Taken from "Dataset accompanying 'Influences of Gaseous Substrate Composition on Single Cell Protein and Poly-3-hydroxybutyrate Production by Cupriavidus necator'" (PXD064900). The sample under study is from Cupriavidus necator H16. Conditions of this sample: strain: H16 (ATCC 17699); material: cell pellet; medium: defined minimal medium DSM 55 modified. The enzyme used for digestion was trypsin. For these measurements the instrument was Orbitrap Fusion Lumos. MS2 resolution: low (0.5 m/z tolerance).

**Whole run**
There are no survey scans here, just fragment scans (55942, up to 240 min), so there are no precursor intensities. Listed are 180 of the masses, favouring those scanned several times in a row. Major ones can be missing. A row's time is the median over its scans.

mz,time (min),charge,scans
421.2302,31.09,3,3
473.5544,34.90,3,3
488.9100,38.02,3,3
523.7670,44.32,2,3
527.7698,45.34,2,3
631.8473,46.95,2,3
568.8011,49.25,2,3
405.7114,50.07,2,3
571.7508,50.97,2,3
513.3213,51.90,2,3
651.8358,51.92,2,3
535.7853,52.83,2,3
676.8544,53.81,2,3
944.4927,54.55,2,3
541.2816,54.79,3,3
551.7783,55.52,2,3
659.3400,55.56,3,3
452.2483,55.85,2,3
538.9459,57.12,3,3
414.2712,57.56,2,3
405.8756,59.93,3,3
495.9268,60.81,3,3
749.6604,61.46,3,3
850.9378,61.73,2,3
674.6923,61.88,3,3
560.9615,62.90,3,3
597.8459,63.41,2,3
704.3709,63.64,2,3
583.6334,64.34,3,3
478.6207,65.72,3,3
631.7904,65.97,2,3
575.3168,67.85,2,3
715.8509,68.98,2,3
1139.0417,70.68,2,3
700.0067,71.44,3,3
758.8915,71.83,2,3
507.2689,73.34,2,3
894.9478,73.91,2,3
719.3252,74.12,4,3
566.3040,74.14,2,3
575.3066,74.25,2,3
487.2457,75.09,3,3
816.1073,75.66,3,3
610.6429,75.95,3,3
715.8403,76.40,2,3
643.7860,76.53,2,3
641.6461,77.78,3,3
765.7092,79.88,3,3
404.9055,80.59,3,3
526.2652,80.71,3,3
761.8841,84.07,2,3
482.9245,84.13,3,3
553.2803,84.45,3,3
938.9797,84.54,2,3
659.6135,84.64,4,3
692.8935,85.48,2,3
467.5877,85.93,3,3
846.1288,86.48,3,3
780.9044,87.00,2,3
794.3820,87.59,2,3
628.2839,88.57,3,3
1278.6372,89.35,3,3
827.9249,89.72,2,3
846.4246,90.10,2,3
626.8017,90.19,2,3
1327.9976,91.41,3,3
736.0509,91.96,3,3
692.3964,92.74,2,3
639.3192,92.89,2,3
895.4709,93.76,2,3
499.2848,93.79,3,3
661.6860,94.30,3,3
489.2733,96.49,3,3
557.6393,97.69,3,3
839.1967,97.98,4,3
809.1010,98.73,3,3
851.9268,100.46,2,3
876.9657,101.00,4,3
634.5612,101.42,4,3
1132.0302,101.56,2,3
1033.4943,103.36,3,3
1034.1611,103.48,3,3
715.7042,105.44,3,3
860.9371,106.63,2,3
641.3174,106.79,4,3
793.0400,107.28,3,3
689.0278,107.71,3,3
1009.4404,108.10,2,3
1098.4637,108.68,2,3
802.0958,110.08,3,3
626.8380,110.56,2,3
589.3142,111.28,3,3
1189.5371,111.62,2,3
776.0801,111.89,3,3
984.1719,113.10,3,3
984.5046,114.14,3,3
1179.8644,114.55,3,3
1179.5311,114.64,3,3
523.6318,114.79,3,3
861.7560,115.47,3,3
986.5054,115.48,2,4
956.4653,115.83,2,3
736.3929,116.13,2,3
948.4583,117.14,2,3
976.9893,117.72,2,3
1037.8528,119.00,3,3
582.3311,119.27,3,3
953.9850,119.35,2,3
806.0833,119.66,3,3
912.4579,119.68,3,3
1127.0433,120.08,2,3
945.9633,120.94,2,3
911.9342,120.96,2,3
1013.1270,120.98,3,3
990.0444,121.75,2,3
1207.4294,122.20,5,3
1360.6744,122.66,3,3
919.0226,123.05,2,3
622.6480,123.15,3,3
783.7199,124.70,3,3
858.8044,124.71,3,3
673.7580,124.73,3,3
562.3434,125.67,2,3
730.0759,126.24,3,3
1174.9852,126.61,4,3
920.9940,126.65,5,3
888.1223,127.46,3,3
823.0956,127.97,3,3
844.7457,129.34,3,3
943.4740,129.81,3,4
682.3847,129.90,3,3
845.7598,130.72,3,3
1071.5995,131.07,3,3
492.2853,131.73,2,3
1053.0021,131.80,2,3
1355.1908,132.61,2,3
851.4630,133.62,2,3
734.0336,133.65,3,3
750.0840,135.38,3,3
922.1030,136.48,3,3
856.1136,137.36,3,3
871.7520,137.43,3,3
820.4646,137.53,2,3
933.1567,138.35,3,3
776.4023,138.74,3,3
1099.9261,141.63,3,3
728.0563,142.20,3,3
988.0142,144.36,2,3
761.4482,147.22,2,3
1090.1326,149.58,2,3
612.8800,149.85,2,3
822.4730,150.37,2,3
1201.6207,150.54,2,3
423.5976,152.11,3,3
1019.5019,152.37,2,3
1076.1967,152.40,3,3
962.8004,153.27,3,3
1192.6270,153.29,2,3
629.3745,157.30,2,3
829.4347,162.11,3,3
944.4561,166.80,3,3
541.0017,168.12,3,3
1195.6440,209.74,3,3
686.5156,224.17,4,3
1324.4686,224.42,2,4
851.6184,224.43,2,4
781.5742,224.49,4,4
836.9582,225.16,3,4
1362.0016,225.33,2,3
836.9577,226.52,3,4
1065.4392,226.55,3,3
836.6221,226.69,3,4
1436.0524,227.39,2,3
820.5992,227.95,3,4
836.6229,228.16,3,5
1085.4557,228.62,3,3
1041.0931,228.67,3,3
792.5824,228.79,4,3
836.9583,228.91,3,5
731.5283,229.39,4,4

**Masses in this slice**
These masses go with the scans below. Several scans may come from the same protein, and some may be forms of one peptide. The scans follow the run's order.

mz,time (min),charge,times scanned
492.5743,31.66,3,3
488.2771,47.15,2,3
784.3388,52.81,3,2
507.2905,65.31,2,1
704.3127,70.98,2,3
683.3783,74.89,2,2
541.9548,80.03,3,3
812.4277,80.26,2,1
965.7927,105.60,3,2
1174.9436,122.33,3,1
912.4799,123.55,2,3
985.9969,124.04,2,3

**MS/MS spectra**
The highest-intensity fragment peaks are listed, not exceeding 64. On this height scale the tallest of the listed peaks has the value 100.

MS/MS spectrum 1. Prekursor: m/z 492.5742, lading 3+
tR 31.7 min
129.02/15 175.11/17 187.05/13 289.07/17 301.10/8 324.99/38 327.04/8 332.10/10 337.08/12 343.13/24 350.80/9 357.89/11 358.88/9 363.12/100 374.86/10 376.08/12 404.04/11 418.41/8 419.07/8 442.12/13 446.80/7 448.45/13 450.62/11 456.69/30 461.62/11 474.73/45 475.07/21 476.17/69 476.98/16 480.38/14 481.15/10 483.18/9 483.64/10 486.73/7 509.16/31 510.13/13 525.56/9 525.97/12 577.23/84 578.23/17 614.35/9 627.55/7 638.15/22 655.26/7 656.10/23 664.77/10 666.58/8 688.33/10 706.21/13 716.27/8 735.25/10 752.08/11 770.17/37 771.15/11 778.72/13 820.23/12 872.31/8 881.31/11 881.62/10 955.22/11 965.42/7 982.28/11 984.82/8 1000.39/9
Candidate sequences:
1. EGRPSENETLTSR	0.99
What each peak is:
129.02/15 [n/a] 175.11/17 [y1] 187.05/13 [b2] 289.07/17 [y5++] 301.10/8 [n/a] 324.99/38 [b3-H2O] 327.04/8 [n/a] 332.10/10 [n/a] 337.08/12 [n/a] 343.13/24 [b3] 350.80/9 [n/a] 357.89/11 [n/a] 358.88/9 [n/a] 363.12/100 [y3] 374.86/10 [n/a] 376.08/12 [n/a] 404.04/11 [n/a] 418.41/8 [n/a] 419.07/8 [n/a] 442.12/13 [n/a] 446.80/7 [n/a] 448.45/13 [n/a] 450.62/11 [b8++] 456.69/30 [n/a] 461.62/11 [n/a] 474.73/45 [n/a] 475.07/21 [y8++] 476.17/69 [y4] 476.98/16 [y4 M+1] 480.38/14 [n/a] 481.15/10 [n/a] 483.18/9 [n/a] 483.64/10 [n/a] 486.73/7 [p-H2O+++] 509.16/31 [b5-H2O] 510.13/13 [b5-H2O M+1] 525.56/9 [n/a] 525.97/12 [n/a] 577.23/84 [y5] 578.23/17 [y5 M+1] 614.35/9 [n/a] 627.55/7 [n/a] 638.15/22 [n/a] 655.26/7 [n/a] 656.10/23 [b6] 664.77/10 [n/a] 666.58/8 [n/a] 688.33/10 [n/a] 706.21/13 [y6] 716.27/8 [n/a] 735.25/10 [n/a] 752.08/11 [n/a] 770.17/37 [b7] 771.15/11 [b7 M+1] 778.72/13 [n/a] 820.23/12 [y7] 872.31/8 [n/a] 881.31/11 [b8-H2O] 881.62/10 [n/a] 955.22/11 [n/a] 965.42/7 [n/a] 982.28/11 [n/a] 984.82/8 [n/a] 1000.39/9 [b9]

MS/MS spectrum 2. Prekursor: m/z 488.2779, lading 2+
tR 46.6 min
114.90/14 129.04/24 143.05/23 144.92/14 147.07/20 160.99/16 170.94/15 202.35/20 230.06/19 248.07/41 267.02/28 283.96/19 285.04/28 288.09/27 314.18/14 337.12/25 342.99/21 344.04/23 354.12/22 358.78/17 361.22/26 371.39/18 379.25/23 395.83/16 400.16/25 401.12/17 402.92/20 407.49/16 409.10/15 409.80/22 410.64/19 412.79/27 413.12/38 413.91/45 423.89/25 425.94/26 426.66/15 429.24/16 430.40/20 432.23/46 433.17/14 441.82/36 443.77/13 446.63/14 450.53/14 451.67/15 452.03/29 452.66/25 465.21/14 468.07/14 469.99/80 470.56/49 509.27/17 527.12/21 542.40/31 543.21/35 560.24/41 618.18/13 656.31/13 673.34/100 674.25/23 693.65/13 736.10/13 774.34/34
Candidate sequences:
1. GGSTIQALTK	0.99
What each peak is:
114.90/14 [b2] 129.04/24 [y1-H2O] 143.05/23 [n/a] 144.92/14 [n/a] 147.07/20 [y1] 160.99/16 [n/a] 170.94/15 [n/a] 202.35/20 [n/a] 230.06/19 [y2-H2O] 248.07/41 [y2] 267.02/28 [n/a] 283.96/19 [n/a] 285.04/28 [b4-H2O] 288.09/27 [n/a] 314.18/14 [n/a] 337.12/25 [y6++] 342.99/21 [n/a] 344.04/23 [n/a] 354.12/22 [n/a] 358.78/17 [n/a] 361.22/26 [y3] 371.39/18 [n/a] 379.25/23 [n/a] 395.83/16 [n/a] 400.16/25 [n/a] 401.12/17 [n/a] 402.92/20 [n/a] 407.49/16 [n/a] 409.10/15 [n/a] 409.80/22 [n/a] 410.64/19 [n/a] 412.79/27 [n/a] 413.12/38 [n/a] 413.91/45 [n/a] 423.89/25 [n/a] 425.94/26 [n/a] 426.66/15 [n/a] 429.24/16 [n/a] 430.40/20 [n/a] 432.23/46 [y4] 433.17/14 [y4 M+1] 441.82/36 [n/a] 443.77/13 [n/a] 446.63/14 [n/a] 450.53/14 [n/a] 451.67/15 [n/a] 452.03/29 [n/a] 452.66/25 [n/a] 465.21/14 [n/a] 468.07/14 [n/a] 469.99/80 [n/a] 470.56/49 [n/a] 509.27/17 [n/a] 527.12/21 [b6-NH3] 542.40/31 [n/a] 543.21/35 [n/a] 560.24/41 [y5] 618.18/13 [n/a] 656.31/13 [y6-NH3] 673.34/100 [y6] 674.25/23 [y6 M+1] 693.65/13 [n/a] 736.10/13 [n/a] 774.34/34 [y7]

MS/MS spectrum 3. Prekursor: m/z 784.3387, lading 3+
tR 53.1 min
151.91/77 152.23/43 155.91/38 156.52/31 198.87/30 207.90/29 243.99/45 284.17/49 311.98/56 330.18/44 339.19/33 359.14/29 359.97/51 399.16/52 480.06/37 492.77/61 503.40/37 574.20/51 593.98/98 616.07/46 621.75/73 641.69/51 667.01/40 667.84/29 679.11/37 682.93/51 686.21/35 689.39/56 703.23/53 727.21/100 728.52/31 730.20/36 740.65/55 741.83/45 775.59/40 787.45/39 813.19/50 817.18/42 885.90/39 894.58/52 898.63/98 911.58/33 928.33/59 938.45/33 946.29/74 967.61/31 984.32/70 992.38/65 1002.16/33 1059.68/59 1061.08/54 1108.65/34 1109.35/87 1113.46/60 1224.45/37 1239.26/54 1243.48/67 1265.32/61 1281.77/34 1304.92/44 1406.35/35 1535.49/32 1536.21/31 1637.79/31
Candidate sequences:
1. LRPDNTDGDEEYENESGAPSR	0.99
What each peak is:
151.91/77 [n/a] 152.23/43 [n/a] 155.91/38 [n/a] 156.52/31 [n/a] 198.87/30 [n/a] 207.90/29 [n/a] 243.99/45 [n/a] 284.17/49 [n/a] 311.98/56 [n/a] 330.18/44 [n/a] 339.19/33 [a3] 359.14/29 [y3] 359.97/51 [n/a] 399.16/52 [n/a] 480.06/37 [n/a] 492.77/61 [b9++] 503.40/37 [n/a] 574.20/51 [y6] 593.98/98 [n/a] 616.07/46 [n/a] 621.75/73 [b11++] 641.69/51 [n/a] 667.01/40 [n/a] 667.84/29 [n/a] 679.11/37 [n/a] 682.93/51 [n/a] 686.21/35 [n/a] 689.39/56 [n/a] 703.23/53 [y7] 727.21/100 [n/a] 728.52/31 [n/a] 730.20/36 [n/a] 740.65/55 [n/a] 741.83/45 [n/a] 775.59/40 [n/a] 787.45/39 [n/a] 813.19/50 [n/a] 817.18/42 [y8] 885.90/39 [n/a] 894.58/52 [n/a] 898.63/98 [n/a] 911.58/33 [n/a] 928.33/59 [n/a] 938.45/33 [n/a] 946.29/74 [y9] 967.61/31 [n/a] 984.32/70 [b9] 992.38/65 [n/a] 1002.16/33 [n/a] 1059.68/59 [n/a] 1061.08/54 [n/a] 1108.65/34 [n/a] 1109.35/87 [y10] 1113.46/60 [b10] 1224.45/37 [n/a] 1239.26/54 [n/a] 1243.48/67 [n/a] 1265.32/61 [n/a] 1281.77/34 [n/a] 1304.92/44 [n/a] 1406.35/35 [n/a] 1535.49/32 [n/a] 1536.21/31 [n/a] 1637.79/31 [n/a]

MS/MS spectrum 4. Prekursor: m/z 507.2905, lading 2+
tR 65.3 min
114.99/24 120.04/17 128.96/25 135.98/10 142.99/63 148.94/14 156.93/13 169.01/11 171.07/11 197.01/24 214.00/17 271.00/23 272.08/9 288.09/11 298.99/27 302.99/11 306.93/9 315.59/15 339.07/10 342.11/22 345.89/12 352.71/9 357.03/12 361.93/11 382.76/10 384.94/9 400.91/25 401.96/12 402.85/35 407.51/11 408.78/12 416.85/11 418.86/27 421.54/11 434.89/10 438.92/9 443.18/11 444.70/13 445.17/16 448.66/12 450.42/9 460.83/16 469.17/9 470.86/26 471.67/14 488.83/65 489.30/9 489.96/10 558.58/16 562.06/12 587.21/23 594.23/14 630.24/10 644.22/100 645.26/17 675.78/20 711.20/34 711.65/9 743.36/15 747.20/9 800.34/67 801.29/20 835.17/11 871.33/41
Candidate sequences:
1. AAAGVGEGLIR	0.99
What each peak is:
114.99/24 [a2] 120.04/17 [n/a] 128.96/25 [n/a] 135.98/10 [n/a] 142.99/63 [b2] 148.94/14 [n/a] 156.93/13 [n/a] 169.01/11 [n/a] 171.07/11 [n/a] 197.01/24 [n/a] 214.00/17 [b3] 271.00/23 [b4] 272.08/9 [n/a] 288.09/11 [y2] 298.99/27 [n/a] 302.99/11 [n/a] 306.93/9 [n/a] 315.59/15 [n/a] 339.07/10 [n/a] 342.11/22 [n/a] 345.89/12 [n/a] 352.71/9 [n/a] 357.03/12 [n/a] 361.93/11 [n/a] 382.76/10 [n/a] 384.94/9 [n/a] 400.91/25 [n/a] 401.96/12 [n/a] 402.85/35 [n/a] 407.51/11 [n/a] 408.78/12 [n/a] 416.85/11 [n/a] 418.86/27 [n/a] 421.54/11 [n/a] 434.89/10 [n/a] 438.92/9 [n/a] 443.18/11 [n/a] 444.70/13 [n/a] 445.17/16 [n/a] 448.66/12 [n/a] 450.42/9 [n/a] 460.83/16 [n/a] 469.17/9 [n/a] 470.86/26 [n/a] 471.67/14 [n/a] 488.83/65 [n/a] 489.30/9 [n/a] 489.96/10 [n/a] 558.58/16 [n/a] 562.06/12 [n/a] 587.21/23 [y5] 594.23/14 [n/a] 630.24/10 [n/a] 644.22/100 [y6] 645.26/17 [y6 M+1] 675.78/20 [n/a] 711.20/34 [n/a] 711.65/9 [n/a] 743.36/15 [y7] 747.20/9 [n/a] 800.34/67 [y8] 801.29/20 [y8 M+1] 835.17/11 [n/a] 871.33/41 [y9]

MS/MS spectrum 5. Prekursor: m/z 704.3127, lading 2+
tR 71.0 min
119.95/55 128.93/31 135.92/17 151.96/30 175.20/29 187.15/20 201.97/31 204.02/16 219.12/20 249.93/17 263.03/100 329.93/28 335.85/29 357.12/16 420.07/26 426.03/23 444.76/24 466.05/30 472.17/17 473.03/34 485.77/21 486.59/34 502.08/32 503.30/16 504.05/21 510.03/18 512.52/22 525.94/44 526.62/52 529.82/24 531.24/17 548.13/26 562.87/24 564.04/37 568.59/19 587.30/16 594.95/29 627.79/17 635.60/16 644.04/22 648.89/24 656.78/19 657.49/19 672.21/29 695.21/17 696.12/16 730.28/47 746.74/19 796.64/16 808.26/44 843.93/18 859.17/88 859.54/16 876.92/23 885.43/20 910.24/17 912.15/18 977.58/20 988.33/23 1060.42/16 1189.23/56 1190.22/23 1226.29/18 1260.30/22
Candidate sequences:
1. FANSEEGFTYSR	0.99
What each peak is:
119.95/55 [n/a] 128.93/31 [n/a] 135.92/17 [Imm-Y] 151.96/30 [n/a] 175.20/29 [y1] 187.15/20 [n/a] 201.97/31 [n/a] 204.02/16 [n/a] 219.12/20 [b2] 249.93/17 [n/a] 263.03/100 [n/a] 329.93/28 [n/a] 335.85/29 [n/a] 357.12/16 [n/a] 420.07/26 [b4] 426.03/23 [n/a] 444.76/24 [n/a] 466.05/30 [n/a] 472.17/17 [n/a] 473.03/34 [n/a] 485.77/21 [n/a] 486.59/34 [n/a] 502.08/32 [n/a] 503.30/16 [n/a] 504.05/21 [n/a] 510.03/18 [n/a] 512.52/22 [n/a] 525.94/44 [y4] 526.62/52 [n/a] 529.82/24 [n/a] 531.24/17 [b5-H2O] 548.13/26 [n/a] 562.87/24 [n/a] 564.04/37 [n/a] 568.59/19 [n/a] 587.30/16 [n/a] 594.95/29 [n/a] 627.79/17 [n/a] 635.60/16 [n/a] 644.04/22 [n/a] 648.89/24 [n/a] 656.78/19 [n/a] 657.49/19 [n/a] 672.21/29 [n/a] 695.21/17 [p-H2O++] 696.12/16 [n/a] 730.28/47 [y6] 746.74/19 [n/a] 796.64/16 [n/a] 808.26/44 [n/a] 843.93/18 [n/a] 859.17/88 [y7] 859.54/16 [n/a] 876.92/23 [n/a] 885.43/20 [n/a] 910.24/17 [n/a] 912.15/18 [n/a] 977.58/20 [n/a] 988.33/23 [y8] 1060.42/16 [n/a] 1189.23/56 [y10] 1190.22/23 [y10 M+1] 1226.29/18 [n/a] 1260.30/22 [y11]

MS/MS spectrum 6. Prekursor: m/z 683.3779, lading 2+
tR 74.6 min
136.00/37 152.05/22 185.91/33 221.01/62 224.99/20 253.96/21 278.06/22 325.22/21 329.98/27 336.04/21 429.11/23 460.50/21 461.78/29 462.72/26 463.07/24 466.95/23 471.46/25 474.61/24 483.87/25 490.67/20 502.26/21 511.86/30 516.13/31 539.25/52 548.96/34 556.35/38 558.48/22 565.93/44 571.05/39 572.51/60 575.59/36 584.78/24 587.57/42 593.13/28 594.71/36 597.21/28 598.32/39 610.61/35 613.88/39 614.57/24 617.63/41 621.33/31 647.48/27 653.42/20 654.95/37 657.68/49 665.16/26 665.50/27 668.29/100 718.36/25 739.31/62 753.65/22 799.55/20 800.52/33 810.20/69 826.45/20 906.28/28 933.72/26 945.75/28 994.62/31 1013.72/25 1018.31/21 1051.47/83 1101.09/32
Candidate sequences:
1. DAQGALAAPTPVVR	0.99
What each peak is:
136.00/37 [n/a] 152.05/22 [n/a] 185.91/33 [n/a] 221.01/62 [n/a] 224.99/20 [n/a] 253.96/21 [n/a] 278.06/22 [n/a] 325.22/21 [n/a] 329.98/27 [n/a] 336.04/21 [n/a] 429.11/23 [n/a] 460.50/21 [n/a] 461.78/29 [n/a] 462.72/26 [n/a] 463.07/24 [n/a] 466.95/23 [n/a] 471.46/25 [n/a] 474.61/24 [n/a] 483.87/25 [n/a] 490.67/20 [n/a] 502.26/21 [n/a] 511.86/30 [n/a] 516.13/31 [n/a] 539.25/52 [n/a] 548.96/34 [n/a] 556.35/38 [b6] 558.48/22 [n/a] 565.93/44 [n/a] 571.05/39 [y5] 572.51/60 [n/a] 575.59/36 [n/a] 584.78/24 [n/a] 587.57/42 [n/a] 593.13/28 [n/a] 594.71/36 [n/a] 597.21/28 [n/a] 598.32/39 [n/a] 610.61/35 [n/a] 613.88/39 [n/a] 614.57/24 [n/a] 617.63/41 [n/a] 621.33/31 [n/a] 647.48/27 [n/a] 653.42/20 [n/a] 654.95/37 [n/a] 657.68/49 [n/a] 665.16/26 [n/a] 665.50/27 [n/a] 668.29/100 [y6] 718.36/25 [n/a] 739.31/62 [y7] 753.65/22 [n/a] 799.55/20 [n/a] 800.52/33 [n/a] 810.20/69 [y8] 826.45/20 [n/a] 906.28/28 [n/a] 933.72/26 [n/a] 945.75/28 [n/a] 994.62/31 [y10] 1013.72/25 [n/a] 1018.31/21 [n/a] 1051.47/83 [y11] 1101.09/32 [n/a]

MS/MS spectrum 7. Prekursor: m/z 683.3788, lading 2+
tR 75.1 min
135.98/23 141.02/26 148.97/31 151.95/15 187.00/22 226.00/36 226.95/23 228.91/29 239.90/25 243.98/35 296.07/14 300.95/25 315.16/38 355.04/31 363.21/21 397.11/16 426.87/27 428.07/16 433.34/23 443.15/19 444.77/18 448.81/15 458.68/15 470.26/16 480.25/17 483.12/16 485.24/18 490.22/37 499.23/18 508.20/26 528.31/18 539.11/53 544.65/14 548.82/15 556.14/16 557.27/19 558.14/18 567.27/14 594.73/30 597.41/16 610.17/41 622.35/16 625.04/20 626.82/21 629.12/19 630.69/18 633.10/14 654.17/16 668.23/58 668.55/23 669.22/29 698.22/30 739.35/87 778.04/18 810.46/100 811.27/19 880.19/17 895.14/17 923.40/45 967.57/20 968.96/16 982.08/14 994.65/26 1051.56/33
Same precursor as scan 6. Shared peaks include that scan's b6, y6, y7, y8, y10 and y11.
Candidate sequences:
1. DAQGALAAPTPVVR	0.99
What each peak is:
135.98/23 [n/a] 141.02/26 [n/a] 148.97/31 [n/a] 151.95/15 [n/a] 187.00/22 [b2] 226.00/36 [n/a] 226.95/23 [n/a] 228.91/29 [n/a] 239.90/25 [n/a] 243.98/35 [n/a] 296.07/14 [n/a] 300.95/25 [n/a] 315.16/38 [b3] 355.04/31 [b4-NH3 or y3-H2O] 363.21/21 [n/a] 397.11/16 [n/a] 426.87/27 [n/a] 428.07/16 [n/a] 433.34/23 [n/a] 443.15/19 [b5] 444.77/18 [n/a] 448.81/15 [n/a] 458.68/15 [n/a] 470.26/16 [y4] 480.25/17 [n/a] 483.12/16 [n/a] 485.24/18 [n/a] 490.22/37 [n/a] 499.23/18 [n/a] 508.20/26 [n/a] 528.31/18 [a6] 539.11/53 [b6-NH3] 544.65/14 [n/a] 548.82/15 [n/a] 556.14/16 [b6] 557.27/19 [n/a] 558.14/18 [n/a] 567.27/14 [n/a] 594.73/30 [n/a] 597.41/16 [n/a] 610.17/41 [n/a] 622.35/16 [n/a] 625.04/20 [n/a] 626.82/21 [n/a] 629.12/19 [n/a] 630.69/18 [n/a] 633.10/14 [n/a] 654.17/16 [n/a] 668.23/58 [y6] 668.55/23 [n/a] 669.22/29 [n/a] 698.22/30 [b8] 739.35/87 [y7] 778.04/18 [n/a] 810.46/100 [y8] 811.27/19 [y8 M+1] 880.19/17 [n/a] 895.14/17 [n/a] 923.40/45 [y9] 967.57/20 [n/a] 968.96/16 [n/a] 982.08/14 [n/a] 994.65/26 [y10] 1051.56/33 [y11]

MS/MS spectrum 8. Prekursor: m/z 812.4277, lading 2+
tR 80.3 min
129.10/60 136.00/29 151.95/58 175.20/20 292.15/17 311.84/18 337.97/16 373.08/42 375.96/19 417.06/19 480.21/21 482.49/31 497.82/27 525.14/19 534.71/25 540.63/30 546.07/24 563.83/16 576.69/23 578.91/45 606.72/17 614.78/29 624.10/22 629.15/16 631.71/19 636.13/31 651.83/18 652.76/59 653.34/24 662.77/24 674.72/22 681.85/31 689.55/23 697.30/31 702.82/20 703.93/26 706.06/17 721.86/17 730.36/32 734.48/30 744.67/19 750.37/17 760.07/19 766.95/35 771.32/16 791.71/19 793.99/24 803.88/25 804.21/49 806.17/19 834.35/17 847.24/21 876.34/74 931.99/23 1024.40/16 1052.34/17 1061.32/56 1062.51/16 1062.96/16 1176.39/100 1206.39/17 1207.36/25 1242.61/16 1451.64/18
Candidate sequences:
1. VGYKDGQYLLNPTR	0.99
What each peak is:
129.10/60 [a2] 136.00/29 [Imm-Y] 151.95/58 [n/a] 175.20/20 [y1] 292.15/17 [a3] 311.84/18 [n/a] 337.97/16 [n/a] 373.08/42 [y3] 375.96/19 [n/a] 417.06/19 [n/a] 480.21/21 [n/a] 482.49/31 [n/a] 497.82/27 [n/a] 525.14/19 [n/a] 534.71/25 [n/a] 540.63/30 [n/a] 546.07/24 [b5-NH3] 563.83/16 [n/a] 576.69/23 [n/a] 578.91/45 [n/a] 606.72/17 [n/a] 614.78/29 [n/a] 624.10/22 [n/a] 629.15/16 [n/a] 631.71/19 [n/a] 636.13/31 [n/a] 651.83/18 [n/a] 652.76/59 [y11++] 653.34/24 [n/a] 662.77/24 [n/a] 674.72/22 [b12++] 681.85/31 [n/a] 689.55/23 [n/a] 697.30/31 [n/a] 702.82/20 [n/a] 703.93/26 [n/a] 706.06/17 [n/a] 721.86/17 [n/a] 730.36/32 [n/a] 734.48/30 [y12++] 744.67/19 [n/a] 750.37/17 [n/a] 760.07/19 [n/a] 766.95/35 [n/a] 771.32/16 [n/a] 791.71/19 [n/a] 793.99/24 [n/a] 803.88/25 [n/a] 804.21/49 [p-NH3++] 806.17/19 [n/a] 834.35/17 [n/a] 847.24/21 [n/a] 876.34/74 [y7] 931.99/23 [n/a] 1024.40/16 [b9] 1052.34/17 [n/a] 1061.32/56 [y9] 1062.51/16 [y9 M+1] 1062.96/16 [n/a] 1176.39/100 [y10] 1206.39/17 [n/a] 1207.36/25 [n/a] 1242.61/16 [n/a] 1451.64/18 [n/a]

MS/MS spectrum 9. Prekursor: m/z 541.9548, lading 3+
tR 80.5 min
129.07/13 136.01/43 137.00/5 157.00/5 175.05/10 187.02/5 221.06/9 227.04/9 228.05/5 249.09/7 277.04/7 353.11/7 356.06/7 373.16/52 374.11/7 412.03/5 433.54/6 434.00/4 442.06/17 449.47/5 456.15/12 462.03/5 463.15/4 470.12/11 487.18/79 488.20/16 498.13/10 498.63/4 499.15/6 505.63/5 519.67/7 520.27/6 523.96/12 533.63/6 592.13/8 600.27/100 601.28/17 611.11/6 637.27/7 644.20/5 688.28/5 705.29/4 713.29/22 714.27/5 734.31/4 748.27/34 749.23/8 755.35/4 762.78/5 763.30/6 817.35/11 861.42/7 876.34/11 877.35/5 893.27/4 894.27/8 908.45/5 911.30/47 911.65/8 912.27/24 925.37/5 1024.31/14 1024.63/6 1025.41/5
Same neutral mass as scan 8, in a different charge state and at about the same time. Recurring here: scan 8's b9, y1, y3, y7 and y12++.
Candidate sequences:
1. VGYKDGQYLLNPTR	0.99
What each peak is:
129.07/13 [a2] 136.01/43 [Imm-Y] 137.00/5 [n/a] 157.00/5 [n/a] 175.05/10 [y1] 187.02/5 [y3++] 221.06/9 [n/a] 227.04/9 [n/a] 228.05/5 [n/a] 249.09/7 [n/a] 277.04/7 [n/a] 353.11/7 [n/a] 356.06/7 [n/a] 373.16/52 [y3] 374.11/7 [y3 M+1] 412.03/5 [n/a] 433.54/6 [n/a] 434.00/4 [n/a] 442.06/17 [n/a] 449.47/5 [n/a] 456.15/12 [b8++] 462.03/5 [n/a] 463.15/4 [n/a] 470.12/11 [y4-NH3] 487.18/79 [y4] 488.20/16 [y4 M+1] 498.13/10 [n/a] 498.63/4 [n/a] 499.15/6 [n/a] 505.63/5 [n/a] 519.67/7 [n/a] 520.27/6 [n/a] 523.96/12 [n/a] 533.63/6 [n/a] 592.13/8 [n/a] 600.27/100 [y5] 601.28/17 [y5 M+1] 611.11/6 [n/a] 637.27/7 [n/a] 644.20/5 [n/a] 688.28/5 [n/a] 705.29/4 [n/a] 713.29/22 [y6] 714.27/5 [y6 M+1] 734.31/4 [y12++] 748.27/34 [b7] 749.23/8 [b7 M+1] 755.35/4 [n/a] 762.78/5 [y13++] 763.30/6 [n/a] 817.35/11 [n/a] 861.42/7 [n/a] 876.34/11 [y7] 877.35/5 [y7 M+1] 893.27/4 [n/a] 894.27/8 [b8-NH3] 908.45/5 [n/a] 911.30/47 [b8] 911.65/8 [n/a] 912.27/24 [n/a] 925.37/5 [n/a] 1024.31/14 [b9] 1024.63/6 [n/a] 1025.41/5 [n/a]

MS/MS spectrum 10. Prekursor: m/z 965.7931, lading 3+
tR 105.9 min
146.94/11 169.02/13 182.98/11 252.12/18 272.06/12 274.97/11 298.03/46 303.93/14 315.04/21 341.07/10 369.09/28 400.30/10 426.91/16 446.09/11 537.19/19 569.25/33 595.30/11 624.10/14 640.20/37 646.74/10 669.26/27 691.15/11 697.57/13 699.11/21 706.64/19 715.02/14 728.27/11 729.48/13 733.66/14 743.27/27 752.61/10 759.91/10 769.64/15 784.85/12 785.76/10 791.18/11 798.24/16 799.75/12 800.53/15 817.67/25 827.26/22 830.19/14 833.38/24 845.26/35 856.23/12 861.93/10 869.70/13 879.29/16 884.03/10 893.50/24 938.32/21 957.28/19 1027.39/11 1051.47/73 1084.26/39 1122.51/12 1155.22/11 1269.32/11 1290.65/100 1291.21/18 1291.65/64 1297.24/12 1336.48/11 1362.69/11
Candidate sequences:
1. AALTEEGGSISPINAGEAAAPAAPAEGSEQQ isolated at M+1	0.60
2. other	0.40
What each peak is:
146.94/11 [y1] 169.02/13 [n/a] 182.98/11 [n/a] 252.12/18 [n/a] 272.06/12 [n/a] 274.97/11 [y2] 298.03/46 [n/a] 303.93/14 [n/a] 315.04/21 [n/a] 341.07/10 [n/a] 369.09/28 [n/a] 400.30/10 [n/a] 426.91/16 [n/a] 446.09/11 [n/a] 537.19/19 [n/a] 569.25/33 [n/a] 595.30/11 [n/a] 624.10/14 [n/a] 640.20/37 [n/a] 646.74/10 [n/a] 669.26/27 [n/a] 691.15/11 [n/a] 697.57/13 [b15-H2O++] 699.11/21 [n/a] 706.64/19 [b15++] 715.02/14 [n/a] 728.27/11 [n/a] 729.48/13 [b8] 733.66/14 [n/a] 743.27/27 [n/a] 752.61/10 [n/a] 759.91/10 [n/a] 769.64/15 [n/a] 784.85/12 [n/a] 785.76/10 [n/a] 791.18/11 [n/a] 798.24/16 [n/a] 799.75/12 [b17++] 800.53/15 [n/a] 817.67/25 [n/a] 827.26/22 [y8-H2O] 830.19/14 [n/a] 833.38/24 [n/a] 845.26/35 [y8] 856.23/12 [n/a] 861.93/10 [n/a] 869.70/13 [n/a] 879.29/16 [n/a] 884.03/10 [n/a] 893.50/24 [n/a] 938.32/21 [n/a] 957.28/19 [n/a] 1027.39/11 [n/a] 1051.47/73 [n/a] 1084.26/39 [y11] 1122.51/12 [n/a] 1155.22/11 [n/a] 1269.32/11 [n/a] 1290.65/100 [n/a] 1291.21/18 [n/a] 1291.65/64 [n/a] 1297.24/12 [n/a] 1336.48/11 [n/a] 1362.69/11 [n/a]

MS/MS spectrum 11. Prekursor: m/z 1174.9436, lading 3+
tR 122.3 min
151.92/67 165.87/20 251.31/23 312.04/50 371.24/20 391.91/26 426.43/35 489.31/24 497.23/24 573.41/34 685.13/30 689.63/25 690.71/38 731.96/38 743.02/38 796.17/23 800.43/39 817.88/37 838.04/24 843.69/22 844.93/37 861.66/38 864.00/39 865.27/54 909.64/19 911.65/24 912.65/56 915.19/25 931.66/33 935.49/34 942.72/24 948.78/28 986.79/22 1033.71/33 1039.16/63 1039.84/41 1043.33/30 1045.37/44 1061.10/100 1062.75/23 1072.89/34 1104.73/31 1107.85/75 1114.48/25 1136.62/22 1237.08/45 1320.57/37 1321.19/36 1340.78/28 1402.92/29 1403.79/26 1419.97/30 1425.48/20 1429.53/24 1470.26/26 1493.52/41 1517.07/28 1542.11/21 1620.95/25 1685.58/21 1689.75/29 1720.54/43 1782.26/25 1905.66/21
Candidate sequences:
1. ELVPPM[Oxidation]AGAPSQLGEVAGLPPLHEAATAPASAEVAR isolated at M+2	0.80
2. other	0.20
What each peak is:
151.92/67 [n/a] 165.87/20 [n/a] 251.31/23 [n/a] 312.04/50 [n/a] 371.24/20 [n/a] 391.91/26 [n/a] 426.43/35 [n/a] 489.31/24 [n/a] 497.23/24 [n/a] 573.41/34 [n/a] 685.13/30 [n/a] 689.63/25 [n/a] 690.71/38 [y14++] 731.96/38 [n/a] 743.02/38 [n/a] 796.17/23 [n/a] 800.43/39 [y8] 817.88/37 [n/a] 838.04/24 [n/a] 843.69/22 [n/a] 844.93/37 [n/a] 861.66/38 [n/a] 864.00/39 [n/a] 865.27/54 [n/a] 909.64/19 [n/a] 911.65/24 [n/a] 912.65/56 [n/a] 915.19/25 [n/a] 931.66/33 [n/a] 935.49/34 [n/a] 942.72/24 [n/a] 948.78/28 [n/a] 986.79/22 [n/a] 1033.71/33 [n/a] 1039.16/63 [n/a] 1039.84/41 [n/a] 1043.33/30 [y11] 1045.37/44 [n/a] 1061.10/100 [n/a] 1062.75/23 [n/a] 1072.89/34 [n/a] 1104.73/31 [n/a] 1107.85/75 [y23++] 1114.48/25 [y12] 1136.62/22 [n/a] 1237.08/45 [n/a] 1320.57/37 [y27++] 1321.19/36 [n/a] 1340.78/28 [n/a] 1402.92/29 [n/a] 1403.79/26 [n/a] 1419.97/30 [y30++] 1425.48/20 [n/a] 1429.53/24 [n/a] 1470.26/26 [n/a] 1493.52/41 [y15 or b15] 1517.07/28 [n/a] 1542.11/21 [y32++] 1620.95/25 [n/a] 1685.58/21 [n/a] 1689.75/29 [n/a] 1720.54/43 [b18] 1782.26/25 [n/a] 1905.66/21 [n/a]

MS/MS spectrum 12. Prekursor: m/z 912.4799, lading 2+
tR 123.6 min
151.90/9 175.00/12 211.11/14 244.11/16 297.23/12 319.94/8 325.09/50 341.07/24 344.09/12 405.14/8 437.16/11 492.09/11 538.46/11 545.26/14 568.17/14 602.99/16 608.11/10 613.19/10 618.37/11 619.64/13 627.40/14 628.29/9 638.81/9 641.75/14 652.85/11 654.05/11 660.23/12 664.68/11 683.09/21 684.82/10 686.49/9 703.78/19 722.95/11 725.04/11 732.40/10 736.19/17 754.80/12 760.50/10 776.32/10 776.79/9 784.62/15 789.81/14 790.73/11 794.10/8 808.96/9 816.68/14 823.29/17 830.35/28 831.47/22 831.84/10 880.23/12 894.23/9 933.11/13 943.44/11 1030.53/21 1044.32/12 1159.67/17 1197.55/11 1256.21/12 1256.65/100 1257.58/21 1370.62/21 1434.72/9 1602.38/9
Candidate sequences:
1. NEPLNPESLGIDTLGVR	0.99
What each peak is:
151.90/9 [n/a] 175.00/12 [y1] 211.11/14 [n/a] 244.11/16 [b2] 297.23/12 [n/a] 319.94/8 [n/a] 325.09/50 [n/a] 341.07/24 [b3] 344.09/12 [n/a] 405.14/8 [n/a] 437.16/11 [b4-NH3] 492.09/11 [n/a] 538.46/11 [n/a] 545.26/14 [y5] 568.17/14 [b5] 602.99/16 [n/a] 608.11/10 [n/a] 613.19/10 [n/a] 618.37/11 [n/a] 619.64/13 [n/a] 627.40/14 [n/a] 628.29/9 [n/a] 638.81/9 [n/a] 641.75/14 [n/a] 652.85/11 [n/a] 654.05/11 [n/a] 660.23/12 [y6] 664.68/11 [n/a] 683.09/21 [n/a] 684.82/10 [n/a] 686.49/9 [n/a] 703.78/19 [n/a] 722.95/11 [n/a] 725.04/11 [n/a] 732.40/10 [n/a] 736.19/17 [n/a] 754.80/12 [n/a] 760.50/10 [n/a] 776.32/10 [b7-H2O] 776.79/9 [n/a] 784.62/15 [n/a] 789.81/14 [n/a] 790.73/11 [n/a] 794.10/8 [n/a] 808.96/9 [n/a] 816.68/14 [n/a] 823.29/17 [n/a] 830.35/28 [y8] 831.47/22 [n/a] 831.84/10 [n/a] 880.23/12 [n/a] 894.23/9 [n/a] 933.11/13 [n/a] 943.44/11 [y9] 1030.53/21 [y10] 1044.32/12 [n/a] 1159.67/17 [y11] 1197.55/11 [n/a] 1256.21/12 [n/a] 1256.65/100 [y12] 1257.58/21 [y12 M+1] 1370.62/21 [y13] 1434.72/9 [n/a] 1602.38/9 [n/a]

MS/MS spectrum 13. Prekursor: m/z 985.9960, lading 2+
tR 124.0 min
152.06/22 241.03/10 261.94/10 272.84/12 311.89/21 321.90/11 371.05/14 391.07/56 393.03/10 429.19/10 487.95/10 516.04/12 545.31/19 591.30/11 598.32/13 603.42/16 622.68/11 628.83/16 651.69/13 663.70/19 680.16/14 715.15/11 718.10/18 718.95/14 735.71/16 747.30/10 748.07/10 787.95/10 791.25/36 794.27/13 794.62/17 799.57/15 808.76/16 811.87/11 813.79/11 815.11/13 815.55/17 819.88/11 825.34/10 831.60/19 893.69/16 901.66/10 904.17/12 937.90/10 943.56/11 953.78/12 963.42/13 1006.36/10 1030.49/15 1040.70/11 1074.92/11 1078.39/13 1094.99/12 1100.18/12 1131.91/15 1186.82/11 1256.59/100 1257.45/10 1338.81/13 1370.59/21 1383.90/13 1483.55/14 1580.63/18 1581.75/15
Against scan 12, this peptide measures about 147.03 Da heavier. Shared peaks include scan 12's y5, y9, y10, y12 and y13. Moved by the same mass: scan 12's b2 to 391.07 (b3 here), b5 to 715.15 (b6 here).
Candidate sequences:
1. M[Oxidation]NEPLNPESLGIDTLGVR	0.99
What each peak is:
152.06/22 [n/a] 241.03/10 [n/a] 261.94/10 [b2] 272.84/12 [n/a] 311.89/21 [n/a] 321.90/11 [n/a] 371.05/14 [n/a] 391.07/56 [b3] 393.03/10 [n/a] 429.19/10 [n/a] 487.95/10 [n/a] 516.04/12 [n/a] 545.31/19 [y5] 591.30/11 [n/a] 598.32/13 [n/a] 603.42/16 [n/a] 622.68/11 [n/a] 628.83/16 [y12++] 651.69/13 [n/a] 663.70/19 [n/a] 680.16/14 [n/a] 715.15/11 [b6] 718.10/18 [n/a] 718.95/14 [n/a] 735.71/16 [n/a] 747.30/10 [n/a] 748.07/10 [n/a] 787.95/10 [n/a] 791.25/36 [y15++] 794.27/13 [b7-H2O] 794.62/17 [n/a] 799.57/15 [n/a] 808.76/16 [n/a] 811.87/11 [n/a] 813.79/11 [n/a] 815.11/13 [n/a] 815.55/17 [n/a] 819.88/11 [n/a] 825.34/10 [n/a] 831.60/19 [n/a] 893.69/16 [n/a] 901.66/10 [n/a] 904.17/12 [n/a] 937.90/10 [n/a] 943.56/11 [y9] 953.78/12 [n/a] 963.42/13 [n/a] 1006.36/10 [n/a] 1030.49/15 [y10] 1040.70/11 [n/a] 1074.92/11 [n/a] 1078.39/13 [n/a] 1094.99/12 [n/a] 1100.18/12 [n/a] 1131.91/15 [n/a] 1186.82/11 [n/a] 1256.59/100 [y12] 1257.45/10 [y12 M+1] 1338.81/13 [n/a] 1370.59/21 [y13] 1383.90/13 [n/a] 1483.55/14 [n/a] 1580.63/18 [y15] 1581.75/15 [y15 M+1]

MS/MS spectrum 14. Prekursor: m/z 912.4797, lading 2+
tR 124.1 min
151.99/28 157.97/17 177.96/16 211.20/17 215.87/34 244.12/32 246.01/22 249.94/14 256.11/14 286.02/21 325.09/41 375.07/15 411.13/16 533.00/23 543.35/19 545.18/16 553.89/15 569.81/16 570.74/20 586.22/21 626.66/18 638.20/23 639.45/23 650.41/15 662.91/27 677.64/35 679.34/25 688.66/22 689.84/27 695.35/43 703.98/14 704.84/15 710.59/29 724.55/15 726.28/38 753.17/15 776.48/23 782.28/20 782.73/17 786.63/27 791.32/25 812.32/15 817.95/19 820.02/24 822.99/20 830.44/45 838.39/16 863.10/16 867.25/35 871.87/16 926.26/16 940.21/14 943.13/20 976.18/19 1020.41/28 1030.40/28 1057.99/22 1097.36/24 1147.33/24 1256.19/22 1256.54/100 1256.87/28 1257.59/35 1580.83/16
The same precursor as scan 12. Shared peaks include scan 12's b2, y5, y8, y10 and y12.
Candidate sequences:
1. NEPLNPESLGIDTLGVR	0.90
What each peak is:
151.99/28 [n/a] 157.97/17 [n/a] 177.96/16 [n/a] 211.20/17 [n/a] 215.87/34 [a2] 244.12/32 [b2] 246.01/22 [n/a] 249.94/14 [n/a] 256.11/14 [y2-H2O] 286.02/21 [n/a] 325.09/41 [n/a] 375.07/15 [n/a] 411.13/16 [n/a] 533.00/23 [n/a] 543.35/19 [n/a] 545.18/16 [y5] 553.89/15 [n/a] 569.81/16 [n/a] 570.74/20 [n/a] 586.22/21 [n/a] 626.66/18 [n/a] 638.20/23 [n/a] 639.45/23 [n/a] 650.41/15 [n/a] 662.91/27 [n/a] 677.64/35 [n/a] 679.34/25 [n/a] 688.66/22 [n/a] 689.84/27 [n/a] 695.35/43 [n/a] 703.98/14 [n/a] 704.84/15 [n/a] 710.59/29 [n/a] 724.55/15 [n/a] 726.28/38 [n/a] 753.17/15 [n/a] 776.48/23 [b7-H2O] 782.28/20 [n/a] 782.73/17 [n/a] 786.63/27 [n/a] 791.32/25 [n/a] 812.32/15 [n/a] 817.95/19 [n/a] 820.02/24 [n/a] 822.99/20 [n/a] 830.44/45 [y8] 838.39/16 [n/a] 863.10/16 [n/a] 867.25/35 [n/a] 871.87/16 [n/a] 926.26/16 [n/a] 940.21/14 [n/a] 943.13/20 [n/a] 976.18/19 [n/a] 1020.41/28 [n/a] 1030.40/28 [y10] 1057.99/22 [n/a] 1097.36/24 [n/a] 1147.33/24 [n/a] 1256.19/22 [n/a] 1256.54/100 [y12] 1256.87/28 [n/a] 1257.59/35 [n/a] 1580.83/16 [y15]

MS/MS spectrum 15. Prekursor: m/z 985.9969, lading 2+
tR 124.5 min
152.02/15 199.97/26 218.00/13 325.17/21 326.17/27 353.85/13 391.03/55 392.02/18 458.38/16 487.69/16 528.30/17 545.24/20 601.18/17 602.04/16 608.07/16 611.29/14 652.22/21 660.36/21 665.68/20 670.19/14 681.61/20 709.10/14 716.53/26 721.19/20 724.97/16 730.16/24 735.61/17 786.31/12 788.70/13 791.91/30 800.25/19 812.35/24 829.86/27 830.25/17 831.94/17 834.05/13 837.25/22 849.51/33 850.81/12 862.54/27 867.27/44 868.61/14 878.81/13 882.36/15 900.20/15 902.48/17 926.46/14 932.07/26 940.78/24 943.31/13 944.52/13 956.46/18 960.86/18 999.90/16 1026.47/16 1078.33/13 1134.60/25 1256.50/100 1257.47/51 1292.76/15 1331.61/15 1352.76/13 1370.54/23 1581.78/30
Same precursor as scan 13. The peaks in common include that scan's b3, y5, y9, y12 and y13.
Candidate sequences:
1. M[Oxidation]NEPLNPESLGIDTLGVR	0.99
What each peak is:
152.02/15 [n/a] 199.97/26 [n/a] 218.00/13 [n/a] 325.17/21 [n/a] 326.17/27 [n/a] 353.85/13 [n/a] 391.03/55 [b3] 392.02/18 [b3 M+1] 458.38/16 [n/a] 487.69/16 [n/a] 528.30/17 [y5-NH3] 545.24/20 [y5] 601.18/17 [b5] 602.04/16 [n/a] 608.07/16 [n/a] 611.29/14 [n/a] 652.22/21 [n/a] 660.36/21 [y6] 665.68/20 [n/a] 670.19/14 [n/a] 681.61/20 [n/a] 709.10/14 [n/a] 716.53/26 [n/a] 721.19/20 [n/a] 724.97/16 [n/a] 730.16/24 [n/a] 735.61/17 [n/a] 786.31/12 [n/a] 788.70/13 [n/a] 791.91/30 [n/a] 800.25/19 [n/a] 812.35/24 [b7] 829.86/27 [n/a] 830.25/17 [y8] 831.94/17 [n/a] 834.05/13 [n/a] 837.25/22 [n/a] 849.51/33 [n/a] 850.81/12 [n/a] 862.54/27 [n/a] 867.27/44 [n/a] 868.61/14 [n/a] 878.81/13 [n/a] 882.36/15 [n/a] 900.20/15 [n/a] 902.48/17 [n/a] 926.46/14 [y9-NH3] 932.07/26 [n/a] 940.78/24 [n/a] 943.31/13 [y9] 944.52/13 [n/a] 956.46/18 [n/a] 960.86/18 [n/a] 999.90/16 [n/a] 1026.47/16 [n/a] 1078.33/13 [n/a] 1134.60/25 [n/a] 1256.50/100 [y12] 1257.47/51 [y12 M+1] 1292.76/15 [n/a] 1331.61/15 [n/a] 1352.76/13 [n/a] 1370.54/23 [y13] 1581.78/30 [n/a]

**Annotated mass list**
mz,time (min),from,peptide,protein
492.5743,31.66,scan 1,EGRPSENETLTSR,pnp
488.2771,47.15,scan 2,GGSTIQALTK,pnp
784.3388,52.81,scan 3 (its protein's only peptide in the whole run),LRPDNTDGDEEYENESGAPSR,Tetratricopeptide repeat protein (Q0JZ39) (rests on one peptide)
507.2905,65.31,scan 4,AAAGVGEGLIR,metB
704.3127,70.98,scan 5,FANSEEGFTYSR,metB
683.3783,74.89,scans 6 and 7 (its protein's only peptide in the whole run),DAQGALAAPTPVVR,gdpD (rests on one peptide)
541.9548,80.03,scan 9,VGYKDGQYLLNPTR,pnp
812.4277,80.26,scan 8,VGYKDGQYLLNPTR,pnp
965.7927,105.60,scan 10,AALTEEGGSISPINAGEAAAPAAPAEGSEQQ isolated at M+1 (uncertain),"pnp, if the peptide is right"
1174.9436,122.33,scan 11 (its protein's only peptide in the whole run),ELVPPM[Oxidation]AGAPSQLGEVAGLPPLHEAATAPASAEVAR isolated at M+2 (uncertain),"Tetratricopeptide repeat protein (Q0JZ39), if the peptide is right (rests on one peptide)"
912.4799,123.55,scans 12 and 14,NEPLNPESLGIDTLGVR,metB
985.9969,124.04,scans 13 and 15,M[Oxidation]NEPLNPESLGIDTLGVR,metB

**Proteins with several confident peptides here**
- Scans 1, 2, 8 and 9: 3 peptides of Polyribonucleotide nucleotidyltransferase (pnp, Q0KCT4). These scans cover residues 83-95, 156-169 and 574-583 of its 723 residues. Scan 10 may belong here too.
- Scans 4, 5, 12, 13, 14 and 15: 4 peptides of O-succinylhomoserine sulfhydrylase (metB, Q0K8I3). These scans cover residues 1-18, 51-62 and 370-380 of its 401 residues.